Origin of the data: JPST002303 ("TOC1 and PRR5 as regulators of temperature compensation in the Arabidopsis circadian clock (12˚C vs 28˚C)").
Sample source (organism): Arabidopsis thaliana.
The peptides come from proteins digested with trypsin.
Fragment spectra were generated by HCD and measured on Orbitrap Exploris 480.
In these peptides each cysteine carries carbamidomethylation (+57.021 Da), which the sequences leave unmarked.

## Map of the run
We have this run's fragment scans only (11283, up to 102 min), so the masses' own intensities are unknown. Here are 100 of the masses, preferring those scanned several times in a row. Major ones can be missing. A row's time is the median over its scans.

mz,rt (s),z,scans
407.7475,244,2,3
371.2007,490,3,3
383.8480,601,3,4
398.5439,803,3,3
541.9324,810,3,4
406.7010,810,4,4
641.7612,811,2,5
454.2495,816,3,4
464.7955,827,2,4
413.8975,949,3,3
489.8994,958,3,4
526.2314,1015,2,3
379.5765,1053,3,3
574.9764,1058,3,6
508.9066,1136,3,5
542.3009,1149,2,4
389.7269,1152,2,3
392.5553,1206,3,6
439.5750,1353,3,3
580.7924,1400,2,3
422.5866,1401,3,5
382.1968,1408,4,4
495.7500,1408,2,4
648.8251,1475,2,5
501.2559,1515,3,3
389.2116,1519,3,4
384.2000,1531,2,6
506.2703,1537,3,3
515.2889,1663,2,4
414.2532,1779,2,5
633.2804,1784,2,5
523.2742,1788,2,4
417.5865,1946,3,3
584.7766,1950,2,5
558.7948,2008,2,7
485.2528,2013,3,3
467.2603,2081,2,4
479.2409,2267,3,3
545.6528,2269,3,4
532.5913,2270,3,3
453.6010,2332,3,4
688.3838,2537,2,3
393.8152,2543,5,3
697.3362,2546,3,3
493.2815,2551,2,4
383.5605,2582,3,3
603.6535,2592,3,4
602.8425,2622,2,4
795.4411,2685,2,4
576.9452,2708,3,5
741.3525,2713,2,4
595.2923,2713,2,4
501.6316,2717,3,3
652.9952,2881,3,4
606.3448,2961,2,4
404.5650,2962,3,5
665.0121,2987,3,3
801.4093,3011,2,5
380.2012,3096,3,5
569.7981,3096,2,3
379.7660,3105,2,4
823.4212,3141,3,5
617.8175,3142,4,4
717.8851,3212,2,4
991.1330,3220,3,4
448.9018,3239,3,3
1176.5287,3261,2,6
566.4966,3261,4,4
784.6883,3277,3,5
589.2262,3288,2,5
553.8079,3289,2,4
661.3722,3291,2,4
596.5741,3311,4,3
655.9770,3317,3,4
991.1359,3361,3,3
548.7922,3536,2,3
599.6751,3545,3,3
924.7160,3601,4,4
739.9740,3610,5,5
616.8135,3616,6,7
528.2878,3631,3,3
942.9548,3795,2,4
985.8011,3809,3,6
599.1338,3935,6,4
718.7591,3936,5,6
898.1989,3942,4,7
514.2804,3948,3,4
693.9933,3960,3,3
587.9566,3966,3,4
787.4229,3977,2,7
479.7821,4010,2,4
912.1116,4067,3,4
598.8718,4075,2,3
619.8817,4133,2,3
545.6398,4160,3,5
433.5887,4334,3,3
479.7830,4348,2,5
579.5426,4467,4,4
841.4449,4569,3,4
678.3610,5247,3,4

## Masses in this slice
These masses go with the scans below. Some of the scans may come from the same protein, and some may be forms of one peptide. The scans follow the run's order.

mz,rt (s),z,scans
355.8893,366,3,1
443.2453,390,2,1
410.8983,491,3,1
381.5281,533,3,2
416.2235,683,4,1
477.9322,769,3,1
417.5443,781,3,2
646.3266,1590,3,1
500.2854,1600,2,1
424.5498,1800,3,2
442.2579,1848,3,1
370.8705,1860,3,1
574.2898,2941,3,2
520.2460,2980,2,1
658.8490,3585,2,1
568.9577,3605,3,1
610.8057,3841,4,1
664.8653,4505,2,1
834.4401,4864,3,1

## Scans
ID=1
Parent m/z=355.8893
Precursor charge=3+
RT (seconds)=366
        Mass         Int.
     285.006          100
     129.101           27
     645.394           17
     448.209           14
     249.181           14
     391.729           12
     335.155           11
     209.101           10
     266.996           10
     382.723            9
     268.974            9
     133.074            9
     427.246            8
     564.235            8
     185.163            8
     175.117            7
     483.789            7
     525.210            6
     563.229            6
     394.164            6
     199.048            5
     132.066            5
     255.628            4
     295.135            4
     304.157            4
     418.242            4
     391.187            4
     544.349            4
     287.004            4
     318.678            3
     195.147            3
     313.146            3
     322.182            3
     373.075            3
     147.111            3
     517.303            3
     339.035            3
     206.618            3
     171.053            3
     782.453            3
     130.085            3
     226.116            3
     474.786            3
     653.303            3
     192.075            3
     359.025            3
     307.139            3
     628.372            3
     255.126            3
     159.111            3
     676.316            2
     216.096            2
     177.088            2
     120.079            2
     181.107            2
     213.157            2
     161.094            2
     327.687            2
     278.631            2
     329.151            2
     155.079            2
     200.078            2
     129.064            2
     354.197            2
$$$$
What each peak is:
147.111 → y1
544.349 → y4
645.394 → y5
782.453 → y6
391.729 → y6^2
427.246 → y7^2
483.789 → y8^2
213.157 → b2
129.101 → y1-H2O
130.085 → y1-NH3
628.372 → y5-NH3
382.723 → y6-H2O^2
418.242 → y7-H2O^2
474.786 → y8-H2O^2
195.147 → b2-H2O
185.163 → a2
322.182 → int. LAH
Hits: {"VLAHTQIRK": "firm"}

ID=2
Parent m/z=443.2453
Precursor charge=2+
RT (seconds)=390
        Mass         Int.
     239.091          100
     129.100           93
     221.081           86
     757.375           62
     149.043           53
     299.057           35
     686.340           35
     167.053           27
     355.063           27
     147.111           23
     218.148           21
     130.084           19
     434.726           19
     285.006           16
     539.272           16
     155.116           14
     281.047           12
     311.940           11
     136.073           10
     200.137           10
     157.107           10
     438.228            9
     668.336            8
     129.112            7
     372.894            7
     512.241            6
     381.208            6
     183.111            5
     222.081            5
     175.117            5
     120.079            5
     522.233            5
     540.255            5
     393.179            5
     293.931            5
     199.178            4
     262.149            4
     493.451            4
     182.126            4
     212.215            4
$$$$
What each peak is:
147.111 → y1
218.148 → y2
381.208 → y3
438.228 → y4
539.272 → y5
686.340 → y6
757.375 → y7
200.137 → b2
668.336 → b6
129.100 → y1-H2O
130.084 → y1-NH3
182.126 → b2-H2O
183.111 → b2-NH3
434.726 → prec-NH3^2
120.079 → imm(F)
136.073 → imm(Y)
Hits: {"KAFTGYAK": "firm"}

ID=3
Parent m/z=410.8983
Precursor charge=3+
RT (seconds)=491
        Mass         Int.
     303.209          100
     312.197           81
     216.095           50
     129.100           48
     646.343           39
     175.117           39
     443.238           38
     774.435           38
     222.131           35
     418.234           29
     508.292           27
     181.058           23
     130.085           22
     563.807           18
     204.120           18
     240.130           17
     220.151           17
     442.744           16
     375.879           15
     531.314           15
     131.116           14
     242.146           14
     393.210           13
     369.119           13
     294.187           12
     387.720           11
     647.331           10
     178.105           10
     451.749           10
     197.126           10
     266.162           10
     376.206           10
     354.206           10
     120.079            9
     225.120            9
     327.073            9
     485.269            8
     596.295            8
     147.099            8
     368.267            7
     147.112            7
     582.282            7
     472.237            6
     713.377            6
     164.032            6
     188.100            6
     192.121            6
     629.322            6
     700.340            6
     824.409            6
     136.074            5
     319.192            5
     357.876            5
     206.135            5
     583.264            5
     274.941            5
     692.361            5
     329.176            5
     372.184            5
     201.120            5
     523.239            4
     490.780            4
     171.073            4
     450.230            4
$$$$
What each peak is:
175.117 → y1
303.209 → y2
418.234 → y3
531.314 → y4
266.162 → y4^2
646.343 → y5
774.435 → y6
387.720 → y6^2
451.749 → y7^2
508.292 → y8^2
216.095 → b2
329.176 → b3
629.322 → y5-NH3
442.744 → y7-H2O^2
443.238 → y7-NH3^2
563.807 → y9-NH3^2
188.100 → a2
242.146 → int. QL
372.184 → int. QKD
472.237 → int. KDID
Hits: {"SQLQKDIDKR": "firm"}

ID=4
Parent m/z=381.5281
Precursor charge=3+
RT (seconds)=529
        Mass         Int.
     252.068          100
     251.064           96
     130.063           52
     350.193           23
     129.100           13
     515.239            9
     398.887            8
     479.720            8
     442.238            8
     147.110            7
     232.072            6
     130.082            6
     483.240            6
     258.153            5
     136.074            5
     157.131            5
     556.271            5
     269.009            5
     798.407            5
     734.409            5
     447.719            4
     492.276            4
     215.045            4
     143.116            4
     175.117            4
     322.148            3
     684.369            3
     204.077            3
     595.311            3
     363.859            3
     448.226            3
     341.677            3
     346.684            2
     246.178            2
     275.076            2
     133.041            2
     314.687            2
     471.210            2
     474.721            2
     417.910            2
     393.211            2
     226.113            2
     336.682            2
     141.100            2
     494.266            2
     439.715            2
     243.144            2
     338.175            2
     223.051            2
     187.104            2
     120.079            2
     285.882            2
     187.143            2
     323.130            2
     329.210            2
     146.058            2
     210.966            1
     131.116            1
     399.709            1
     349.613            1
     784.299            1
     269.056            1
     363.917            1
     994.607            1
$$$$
What each peak is:
147.110 → y1
246.178 → y2
393.211 → y3
556.271 → y4
684.369 → y5
798.407 → y6
399.709 → y6^2
479.720 → y7^2
515.239 → y8^2
129.100 → y1-H2O
130.082 → y1-NH3
492.276 → y4-CH4SO
734.409 → y6-CH4SO
447.719 → y7-CH4SO^2
471.210 → y7-NH3^2
483.240 → y8-CH4SO^2
157.131 → a2
133.041 → imm(C(cam))
136.074 → imm(Y)
Hits: {"IACNKYM(ox)VK": "good"}

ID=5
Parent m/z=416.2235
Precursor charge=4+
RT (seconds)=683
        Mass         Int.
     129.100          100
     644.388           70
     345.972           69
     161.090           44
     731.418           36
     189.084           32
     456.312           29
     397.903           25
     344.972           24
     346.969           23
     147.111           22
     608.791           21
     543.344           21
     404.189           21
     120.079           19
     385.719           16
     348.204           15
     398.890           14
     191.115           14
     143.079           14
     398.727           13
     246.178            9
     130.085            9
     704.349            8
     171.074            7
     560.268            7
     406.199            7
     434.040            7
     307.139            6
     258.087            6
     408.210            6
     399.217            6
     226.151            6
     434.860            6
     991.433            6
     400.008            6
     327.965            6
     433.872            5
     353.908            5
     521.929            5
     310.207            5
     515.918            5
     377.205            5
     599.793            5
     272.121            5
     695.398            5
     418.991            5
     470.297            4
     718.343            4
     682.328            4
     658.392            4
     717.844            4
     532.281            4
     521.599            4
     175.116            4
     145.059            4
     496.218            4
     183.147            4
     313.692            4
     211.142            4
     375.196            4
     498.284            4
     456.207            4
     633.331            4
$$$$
What each peak is:
147.111 → y1
307.139 → y2
404.189 → y3
532.281 → y4
633.331 → y5
991.433 → y8
496.218 → y8^2
560.268 → y9^2
608.791 → y10^2
406.199 → y10^3
682.328 → y11^2
717.844 → y12^2
521.599 → y13^3
129.100 → y1-H2O
130.085 → y1-NH3
599.793 → y10-H2O^2
211.142 → b2-NH3
120.079 → imm(F)
521.929 → y13^3 13C
718.343 → y12^2 13C
Hits: {"VKAFPKDDQTKPCK": "firm"}

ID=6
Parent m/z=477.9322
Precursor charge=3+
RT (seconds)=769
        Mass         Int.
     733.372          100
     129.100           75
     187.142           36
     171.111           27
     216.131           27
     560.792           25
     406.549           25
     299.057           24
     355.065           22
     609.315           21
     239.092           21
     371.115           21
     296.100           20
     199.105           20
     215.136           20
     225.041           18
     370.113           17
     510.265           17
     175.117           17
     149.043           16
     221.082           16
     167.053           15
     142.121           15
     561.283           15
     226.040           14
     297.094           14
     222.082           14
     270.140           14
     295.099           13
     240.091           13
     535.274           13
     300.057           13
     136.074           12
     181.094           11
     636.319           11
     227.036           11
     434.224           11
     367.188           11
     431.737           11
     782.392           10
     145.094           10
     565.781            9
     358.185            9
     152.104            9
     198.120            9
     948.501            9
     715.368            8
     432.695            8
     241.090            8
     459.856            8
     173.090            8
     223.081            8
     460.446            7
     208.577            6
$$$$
What each peak is:
175.117 → y1
434.224 → y4
535.274 → y5
636.319 → y6
733.372 → y7
367.188 → y7^2
948.501 → y9
510.265 → y10^2
560.792 → y11^2
609.315 → y12^2
406.549 → y12^3
215.136 → b2
715.368 → y7-H2O
358.185 → y7-H2O^2
187.142 → a2
270.140 → int. PTA
Hits: {"LTPTASKPTTSTAR": "firm"}

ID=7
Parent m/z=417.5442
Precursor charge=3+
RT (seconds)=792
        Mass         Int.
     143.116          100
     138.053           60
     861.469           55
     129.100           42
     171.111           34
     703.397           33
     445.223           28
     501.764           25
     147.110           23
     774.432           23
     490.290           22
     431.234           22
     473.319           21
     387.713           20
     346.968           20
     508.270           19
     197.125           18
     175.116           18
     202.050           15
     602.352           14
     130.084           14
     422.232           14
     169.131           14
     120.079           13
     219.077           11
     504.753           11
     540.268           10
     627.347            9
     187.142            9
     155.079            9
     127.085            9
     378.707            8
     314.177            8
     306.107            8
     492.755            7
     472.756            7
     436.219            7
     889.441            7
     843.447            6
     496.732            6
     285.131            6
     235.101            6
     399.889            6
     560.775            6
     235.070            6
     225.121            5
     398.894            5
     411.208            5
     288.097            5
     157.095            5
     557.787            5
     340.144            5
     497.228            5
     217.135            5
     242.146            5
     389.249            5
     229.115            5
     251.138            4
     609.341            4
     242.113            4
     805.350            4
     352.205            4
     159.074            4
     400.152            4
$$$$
What each peak is:
147.110 → y1
389.249 → y3
490.290 → y4
627.347 → y5
314.177 → y5^2
387.713 → y6^2
889.441 → y7
445.223 → y7^2
501.764 → y8^2
129.100 → y1-H2O
130.084 → y1-NH3
609.341 → y5-H2O
378.707 → y6-H2O^2
436.219 → y7-H2O^2
492.755 → y8-H2O^2
120.079 → imm(F)
Hits: {"M(ox)TLDFHTNKK": "firm"}
Apparently also in the isolation window: AVAM(ox)SATEGLKR, 3+, precursor 417.22. Ions: b2 171.111, y1 175.116, b3 242.146, y5 602.352, y6 703.397, y7 774.432, y8 861.469

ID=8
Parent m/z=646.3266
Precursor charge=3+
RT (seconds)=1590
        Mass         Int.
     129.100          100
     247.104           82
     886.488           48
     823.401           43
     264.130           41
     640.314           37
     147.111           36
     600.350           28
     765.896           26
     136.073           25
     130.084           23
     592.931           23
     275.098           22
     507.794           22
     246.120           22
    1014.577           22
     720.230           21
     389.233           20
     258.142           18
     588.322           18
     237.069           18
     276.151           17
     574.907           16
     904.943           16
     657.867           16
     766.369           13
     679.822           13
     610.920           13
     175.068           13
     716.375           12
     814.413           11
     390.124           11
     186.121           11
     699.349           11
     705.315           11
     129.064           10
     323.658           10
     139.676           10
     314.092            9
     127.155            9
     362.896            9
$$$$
What each peak is:
147.111 → y1
276.151 → y2
389.233 → y3
588.322 → y5
716.375 → y6
886.488 → y8
1014.577 → y9
507.794 → y9^2
600.350 → y11^2
657.867 → y12^2
765.896 → y14^2
823.401 → y15^2
904.943 → y16^2
129.100 → y1-H2O
130.084 → y1-NH3
258.142 → y2-H2O
699.349 → y6-NH3
814.413 → y15-H2O^2
275.098 → b2-NH3
390.124 → b3-NH3
720.230 → b6-H2O
264.130 → a2
640.314 → prec-H2O^3
186.121 → int. GK
136.073 → imm(Y)
Hits: {"QYDSEDGKKGIQAQLEK": "firm"}

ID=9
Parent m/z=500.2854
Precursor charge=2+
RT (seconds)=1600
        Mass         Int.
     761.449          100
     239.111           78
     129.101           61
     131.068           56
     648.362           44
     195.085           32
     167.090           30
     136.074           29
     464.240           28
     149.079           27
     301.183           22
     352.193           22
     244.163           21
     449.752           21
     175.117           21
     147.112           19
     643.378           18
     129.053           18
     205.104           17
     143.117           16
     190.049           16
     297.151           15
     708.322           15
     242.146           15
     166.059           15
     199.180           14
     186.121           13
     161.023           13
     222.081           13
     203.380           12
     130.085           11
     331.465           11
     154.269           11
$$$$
What each peak is:
147.112 → y1
244.163 → y2
301.183 → y3
464.240 → y4
648.362 → y6
761.449 → y7
449.752 → y8^2
239.111 → b2
352.193 → b3
129.101 → y1-H2O
130.085 → y1-NH3
136.074 → imm(Y)
Hits: {"THLAIYGPK": "firm"}

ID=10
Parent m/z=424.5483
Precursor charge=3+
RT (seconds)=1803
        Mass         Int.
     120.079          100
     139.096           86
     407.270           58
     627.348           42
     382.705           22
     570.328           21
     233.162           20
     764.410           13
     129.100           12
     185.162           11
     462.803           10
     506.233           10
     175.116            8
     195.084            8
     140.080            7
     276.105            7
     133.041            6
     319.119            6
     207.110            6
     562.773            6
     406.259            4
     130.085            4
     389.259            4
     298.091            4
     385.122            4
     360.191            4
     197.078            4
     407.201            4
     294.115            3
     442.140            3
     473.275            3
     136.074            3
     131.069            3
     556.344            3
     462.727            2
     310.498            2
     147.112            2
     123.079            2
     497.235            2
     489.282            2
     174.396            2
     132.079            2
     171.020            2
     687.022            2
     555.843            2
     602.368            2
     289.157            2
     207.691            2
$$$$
What each peak is:
175.116 → y1
289.157 → y2
360.191 → y3
473.275 → y4
570.328 → y5
627.348 → y6
764.410 → y7
382.705 → y7^2
462.727 → y8^2
506.233 → y9^2
562.773 → y10^2
497.235 → y9-H2O^2
233.162 → a2
195.084 → int. HG
298.091 → int. CH
385.122 → int. SCH
442.140 → int. SCHG
120.079 → imm(F)
133.041 → imm(C(cam))
Hits: {"FLSCHGPLANR": "firm"}

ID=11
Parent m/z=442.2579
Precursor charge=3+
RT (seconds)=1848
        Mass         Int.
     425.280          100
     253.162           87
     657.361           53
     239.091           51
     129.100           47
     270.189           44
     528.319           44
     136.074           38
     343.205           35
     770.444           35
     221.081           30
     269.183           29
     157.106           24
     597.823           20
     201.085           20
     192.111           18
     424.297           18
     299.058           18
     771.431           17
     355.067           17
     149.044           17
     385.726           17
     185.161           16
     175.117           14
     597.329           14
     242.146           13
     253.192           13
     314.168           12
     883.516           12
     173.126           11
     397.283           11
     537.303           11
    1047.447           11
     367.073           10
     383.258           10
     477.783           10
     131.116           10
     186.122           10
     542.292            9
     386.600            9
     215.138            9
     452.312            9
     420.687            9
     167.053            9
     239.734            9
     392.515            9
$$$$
What each peak is:
175.117 → y1
343.205 → y3
528.319 → y5
657.361 → y6
770.444 → y7
385.726 → y7^2
883.516 → y8
477.783 → y9^2
242.146 → b2
157.106 → y1-H2O
597.329 → y11-H2O^2
597.823 → y11-NH3^2
537.303 → b5-H2O
314.168 → int. EAL
Hits: {"IQEALLEGKPAR": "firm"}

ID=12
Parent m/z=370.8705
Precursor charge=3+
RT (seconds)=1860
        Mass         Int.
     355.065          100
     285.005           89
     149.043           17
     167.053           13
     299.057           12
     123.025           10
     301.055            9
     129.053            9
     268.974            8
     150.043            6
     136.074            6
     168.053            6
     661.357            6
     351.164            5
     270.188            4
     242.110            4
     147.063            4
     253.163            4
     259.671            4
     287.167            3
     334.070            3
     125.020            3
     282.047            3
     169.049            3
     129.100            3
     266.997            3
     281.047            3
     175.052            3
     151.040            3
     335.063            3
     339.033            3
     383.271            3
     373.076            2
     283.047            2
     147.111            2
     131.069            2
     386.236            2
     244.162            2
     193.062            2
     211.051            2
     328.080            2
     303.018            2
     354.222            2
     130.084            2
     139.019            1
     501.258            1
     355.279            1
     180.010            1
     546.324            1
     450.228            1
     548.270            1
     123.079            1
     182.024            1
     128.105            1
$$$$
What each peak is:
147.111 → y1
351.164 → y3
450.228 → y4
270.188 → b2
383.271 → b3
661.357 → b5
129.100 → y1-H2O
130.084 → y1-NH3
287.167 → y3-CH4SO
386.236 → y4-CH4SO
501.258 → y5-CH4SO
253.163 → b2-NH3
355.279 → a3
136.074 → imm(Y)
Hits: {"IRIYDVGM(ox)K": "good"}

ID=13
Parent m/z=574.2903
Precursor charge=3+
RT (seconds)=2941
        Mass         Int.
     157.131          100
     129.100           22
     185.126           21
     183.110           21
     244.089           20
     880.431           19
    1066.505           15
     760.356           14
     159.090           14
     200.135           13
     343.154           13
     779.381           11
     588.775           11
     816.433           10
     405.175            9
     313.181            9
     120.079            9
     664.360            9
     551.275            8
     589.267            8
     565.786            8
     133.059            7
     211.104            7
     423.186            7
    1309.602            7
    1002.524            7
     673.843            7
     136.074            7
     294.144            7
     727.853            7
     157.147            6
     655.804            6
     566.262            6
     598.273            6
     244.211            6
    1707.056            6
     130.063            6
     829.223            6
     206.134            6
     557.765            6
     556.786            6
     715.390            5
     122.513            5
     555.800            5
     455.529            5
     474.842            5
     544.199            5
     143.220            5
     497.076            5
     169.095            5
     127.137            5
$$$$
What each peak is:
294.144 → y2
423.186 → y3
551.275 → y4
664.360 → y5
779.381 → y6
880.431 → y7
1066.505 → y8
1309.602 → y10
185.126 → b2
313.181 → b3
129.100 → y1-H2O
405.175 → y3-H2O
715.390 → y6-CH4SO
816.433 → y7-CH4SO
588.775 → y9-H2O^2
589.267 → y9-NH3^2
760.356 → y12-NH3^2
157.131 → a2
244.089 → int. DQ
343.154 → int. QVD
159.090 → imm(W)
Hits: {"AIQVDQWTDIKEM(ox)K": "firm"}

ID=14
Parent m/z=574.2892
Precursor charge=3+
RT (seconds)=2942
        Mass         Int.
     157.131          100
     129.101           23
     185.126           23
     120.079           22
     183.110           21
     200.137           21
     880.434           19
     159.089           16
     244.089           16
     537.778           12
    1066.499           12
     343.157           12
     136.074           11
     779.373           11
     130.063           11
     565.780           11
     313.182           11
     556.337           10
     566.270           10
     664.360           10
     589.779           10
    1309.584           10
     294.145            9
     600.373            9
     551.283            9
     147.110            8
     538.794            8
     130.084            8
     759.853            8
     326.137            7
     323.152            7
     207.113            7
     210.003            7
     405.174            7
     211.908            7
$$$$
The same precursor as scan 13 and at about the same time. The peaks in common include scan 13's b3, y2, y4, y5, y6, y7, y8 and y10.
What each peak is:
147.110 → y1
294.145 → y2
551.283 → y4
664.360 → y5
779.373 → y6
880.434 → y7
1066.499 → y8
1309.584 → y10
185.126 → b2
313.182 → b3
129.101 → y1-H2O
130.084 → y1-NH3
405.174 → y3-H2O
759.853 → y12-H2O^2
157.131 → a2
244.089 → int. DQ
343.157 → int. QVD
159.089 → imm(W)
Hits: {"AIQVDQWTDIKEM(ox)K": "firm"}

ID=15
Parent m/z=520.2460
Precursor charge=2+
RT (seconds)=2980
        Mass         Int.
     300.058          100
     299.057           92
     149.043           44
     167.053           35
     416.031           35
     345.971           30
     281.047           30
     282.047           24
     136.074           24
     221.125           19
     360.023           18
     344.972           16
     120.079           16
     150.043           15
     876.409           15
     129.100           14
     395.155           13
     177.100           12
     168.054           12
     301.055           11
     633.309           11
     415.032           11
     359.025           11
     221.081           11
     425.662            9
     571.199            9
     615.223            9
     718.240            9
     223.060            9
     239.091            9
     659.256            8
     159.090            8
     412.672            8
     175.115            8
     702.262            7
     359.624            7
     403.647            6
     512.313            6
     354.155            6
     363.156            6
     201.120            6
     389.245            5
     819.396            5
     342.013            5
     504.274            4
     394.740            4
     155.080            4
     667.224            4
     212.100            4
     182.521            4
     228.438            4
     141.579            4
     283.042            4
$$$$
What each peak is:
175.115 → y1
389.245 → y3
504.274 → y4
633.309 → y5
819.396 → y6
876.409 → y7
136.074 → imm(Y)
159.090 → imm(W)
Hits: {"YGWEDITR": "good"}

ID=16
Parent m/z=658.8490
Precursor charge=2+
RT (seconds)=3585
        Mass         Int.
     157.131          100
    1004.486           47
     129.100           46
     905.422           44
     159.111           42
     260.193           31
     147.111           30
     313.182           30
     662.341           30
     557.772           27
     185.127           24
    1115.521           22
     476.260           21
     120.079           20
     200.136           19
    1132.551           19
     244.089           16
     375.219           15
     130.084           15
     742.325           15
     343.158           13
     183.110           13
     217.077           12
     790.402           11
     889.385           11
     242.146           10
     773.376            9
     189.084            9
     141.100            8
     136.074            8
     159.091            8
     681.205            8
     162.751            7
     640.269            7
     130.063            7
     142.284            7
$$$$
Compared with scan 14, this peptide measures about 404.16 Da lighter. The peaks in common include that scan's b2, b3 and y1. Shifted by that mass: scan 14's y5 to 260.193 (y2 here), y6 to 375.219 (y3 here), y7 to 476.260 (y4 here), y8 to 662.341 (y5 here), y10 to 905.422 (y7 here).
What each peak is:
147.111 → y1
260.193 → y2
375.219 → y3
476.260 → y4
662.341 → y5
790.402 → y6
905.422 → y7
1004.486 → y8
1132.551 → y9
185.127 → b2
313.182 → b3
129.100 → y1-H2O
130.084 → y1-NH3
773.376 → y6-NH3
1115.521 → y9-NH3
557.772 → y9-H2O^2
157.131 → a2
189.084 → int. TD-CO
217.077 → int. TD
242.146 → int. IQ
244.089 → int. DQ
343.158 → int. QVD
159.091 → imm(W)
Hits: {"AIQVDQWTDIK": "firm"}

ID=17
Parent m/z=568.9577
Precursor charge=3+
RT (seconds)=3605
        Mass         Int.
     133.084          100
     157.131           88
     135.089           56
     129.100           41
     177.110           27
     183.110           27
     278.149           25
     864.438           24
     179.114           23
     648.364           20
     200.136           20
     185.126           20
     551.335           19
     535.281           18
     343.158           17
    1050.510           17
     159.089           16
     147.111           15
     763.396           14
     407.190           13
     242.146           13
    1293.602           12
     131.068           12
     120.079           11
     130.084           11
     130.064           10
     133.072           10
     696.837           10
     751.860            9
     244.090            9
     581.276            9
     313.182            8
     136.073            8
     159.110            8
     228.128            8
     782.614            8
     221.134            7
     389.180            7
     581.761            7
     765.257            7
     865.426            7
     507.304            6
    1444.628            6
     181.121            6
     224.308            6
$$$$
Against scan 14, the neutral mass is about 15.99 Da lighter. Shared peaks include scan 14's b2, b3 and y1. Moved by the same mass: scan 14's y2 to 278.149, y4 to 535.281, y5 to 648.364, y6 to 763.396, y7 to 864.438.
What each peak is:
147.111 → y1
278.149 → y2
407.190 → y3
535.281 → y4
648.364 → y5
763.396 → y6
864.438 → y7
1050.510 → y8
1293.602 → y10
696.837 → y11^2
185.126 → b2
313.182 → b3
129.100 → y1-H2O
130.084 → y1-NH3
131.068 → y2-NH3^2
389.180 → y3-H2O
581.276 → y9-NH3^2
751.860 → y12-H2O^2
157.131 → a2
242.146 → int. IQ
244.090 → int. DQ
343.158 → int. QVD
159.089 → imm(W)
Hits: {"AIQVDQWTDIKEMK": "firm"}

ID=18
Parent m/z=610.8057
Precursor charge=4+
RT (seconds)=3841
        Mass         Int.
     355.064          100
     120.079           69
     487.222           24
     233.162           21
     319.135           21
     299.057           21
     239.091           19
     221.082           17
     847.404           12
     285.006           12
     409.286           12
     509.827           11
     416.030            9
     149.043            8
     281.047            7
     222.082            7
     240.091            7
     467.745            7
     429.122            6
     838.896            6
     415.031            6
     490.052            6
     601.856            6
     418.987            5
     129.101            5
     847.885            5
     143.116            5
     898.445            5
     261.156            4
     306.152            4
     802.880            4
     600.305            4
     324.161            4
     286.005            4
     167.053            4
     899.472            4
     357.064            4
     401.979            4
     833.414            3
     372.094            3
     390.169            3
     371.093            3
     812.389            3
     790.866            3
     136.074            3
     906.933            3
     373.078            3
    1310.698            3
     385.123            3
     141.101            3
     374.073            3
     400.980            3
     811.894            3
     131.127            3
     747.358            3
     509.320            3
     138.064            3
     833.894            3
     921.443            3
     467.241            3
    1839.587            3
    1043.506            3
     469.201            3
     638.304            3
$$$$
What each peak is:
319.135 → y2
390.169 → y3
487.222 → y4
600.305 → y5
898.445 → y17^2
261.156 → b2
847.404 → b16^2
802.880 → b15-H2O^2
838.896 → b16-NH3^2
233.162 → a2
306.152 → int. PAH
385.123 → int. SCH
120.079 → imm(F)
136.074 → imm(Y)
Hits: {"FLSCHGPLANRQPGSAFLPAHY": "good"}

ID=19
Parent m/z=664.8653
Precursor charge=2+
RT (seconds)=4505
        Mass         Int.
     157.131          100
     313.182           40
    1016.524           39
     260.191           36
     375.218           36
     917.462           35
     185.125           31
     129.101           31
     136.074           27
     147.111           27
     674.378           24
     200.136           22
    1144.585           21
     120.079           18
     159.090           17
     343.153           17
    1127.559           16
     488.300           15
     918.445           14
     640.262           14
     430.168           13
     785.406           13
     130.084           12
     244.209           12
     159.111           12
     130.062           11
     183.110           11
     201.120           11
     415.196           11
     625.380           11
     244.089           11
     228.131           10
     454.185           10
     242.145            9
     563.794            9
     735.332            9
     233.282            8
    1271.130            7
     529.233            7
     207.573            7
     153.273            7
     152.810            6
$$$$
What each peak is:
147.111 → y1
260.191 → y2
375.218 → y3
488.300 → y4
674.378 → y5
917.462 → y7
1016.524 → y8
1144.585 → y9
185.125 → b2
313.182 → b3
129.101 → y1-H2O
130.084 → y1-NH3
785.406 → y6-NH3
1127.559 → y9-NH3
563.794 → y9-H2O^2
157.131 → a2
200.136 → int. QV-CO
228.131 → int. QV
242.145 → int. IQ
244.089 → int. DQ
343.153 → int. QVD
430.168 → int. DQW
529.233 → int. VDQW
159.090 → imm(W)
Hits: {"AIQVDQWIDIK": "firm"}

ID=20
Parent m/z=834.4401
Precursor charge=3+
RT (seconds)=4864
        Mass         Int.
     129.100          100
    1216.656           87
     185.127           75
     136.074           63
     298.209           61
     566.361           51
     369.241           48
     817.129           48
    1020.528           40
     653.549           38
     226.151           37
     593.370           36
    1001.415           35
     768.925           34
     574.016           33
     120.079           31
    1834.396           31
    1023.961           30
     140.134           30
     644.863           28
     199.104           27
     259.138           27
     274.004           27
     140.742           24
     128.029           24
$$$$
What each peak is:
1020.528 → y10
1216.656 → y12
185.127 → b2
298.209 → b3
120.079 → imm(F)
Hits: {"LALALGDENAVSMPVAAAANEAFKK": "tentative"}

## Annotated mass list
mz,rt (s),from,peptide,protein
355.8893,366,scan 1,VLAHTQIRK,ARP1 (or a close relative)
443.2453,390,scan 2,KAFTGYAK,ARP1
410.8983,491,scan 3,SQLQKDIDKR,RPL9
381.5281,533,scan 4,IACNKYM(ox)VK,RPL10A (or a close relative)
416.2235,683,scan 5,VKAFPKDDQTKPCK,ARP1
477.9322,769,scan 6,LTPTASKPTTSTAR,Flocculation FLO11-like protein (A0A178VZ51)
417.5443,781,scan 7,M(ox)TLDFHTNKK,RPS17A (or a close relative)
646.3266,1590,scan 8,QYDSEDGKKGIQAQLEK,ARP1
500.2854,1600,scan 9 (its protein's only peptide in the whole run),THLAIYGPK,procollagen-proline 4-dioxygenase (A0A7G2ERG3) (rests on one peptide)
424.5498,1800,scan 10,FLSCHGPLANR,RPL10A (or a close relative)
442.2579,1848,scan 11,IQEALLEGKPAR,ENGD-2
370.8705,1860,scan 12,IRIYDVGM(ox)K,RPL10A (or a close relative)
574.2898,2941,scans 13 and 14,AIQVDQWTDIKEM(ox)K,HR4
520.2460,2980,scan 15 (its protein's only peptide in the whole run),YGWEDITR,KEG (rests on one peptide)
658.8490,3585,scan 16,AIQVDQWTDIK,HR4
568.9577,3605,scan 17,AIQVDQWTDIKEMK,HR4
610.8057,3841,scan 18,FLSCHGPLANRQPGSAFLPAHY,RPL10A
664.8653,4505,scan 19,AIQVDQWIDIK,HR4
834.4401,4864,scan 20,LALALGDENAVSMPVAAAANEAFKK (uncertain),"GLYR1, if the peptide is right"

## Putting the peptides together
- Scans 1, 2, 5 and 8: 4 peptides of Large ribosomal subunit protein uL3z (ARP1, P17094). These scans cover residues 29-42, 128-152 and 162-170 of its 389 residues. 1 of the peptides could also come from a close relative.
- Scans 4, 10, 12 and 18: 4 peptides of Large ribosomal subunit protein uL16z (RPL10A, Q93VT9). These scans cover residues 31-39, 70-78 and 199-220 of its 220 residues. 3 of the peptides could also come from a close relative.
- Scans 13, 14, 16, 17 and 19: 3 peptides of RPW8-like protein 4 (HR4, Q9SCS6). These scans cover residues 150-174 of its 200 residues.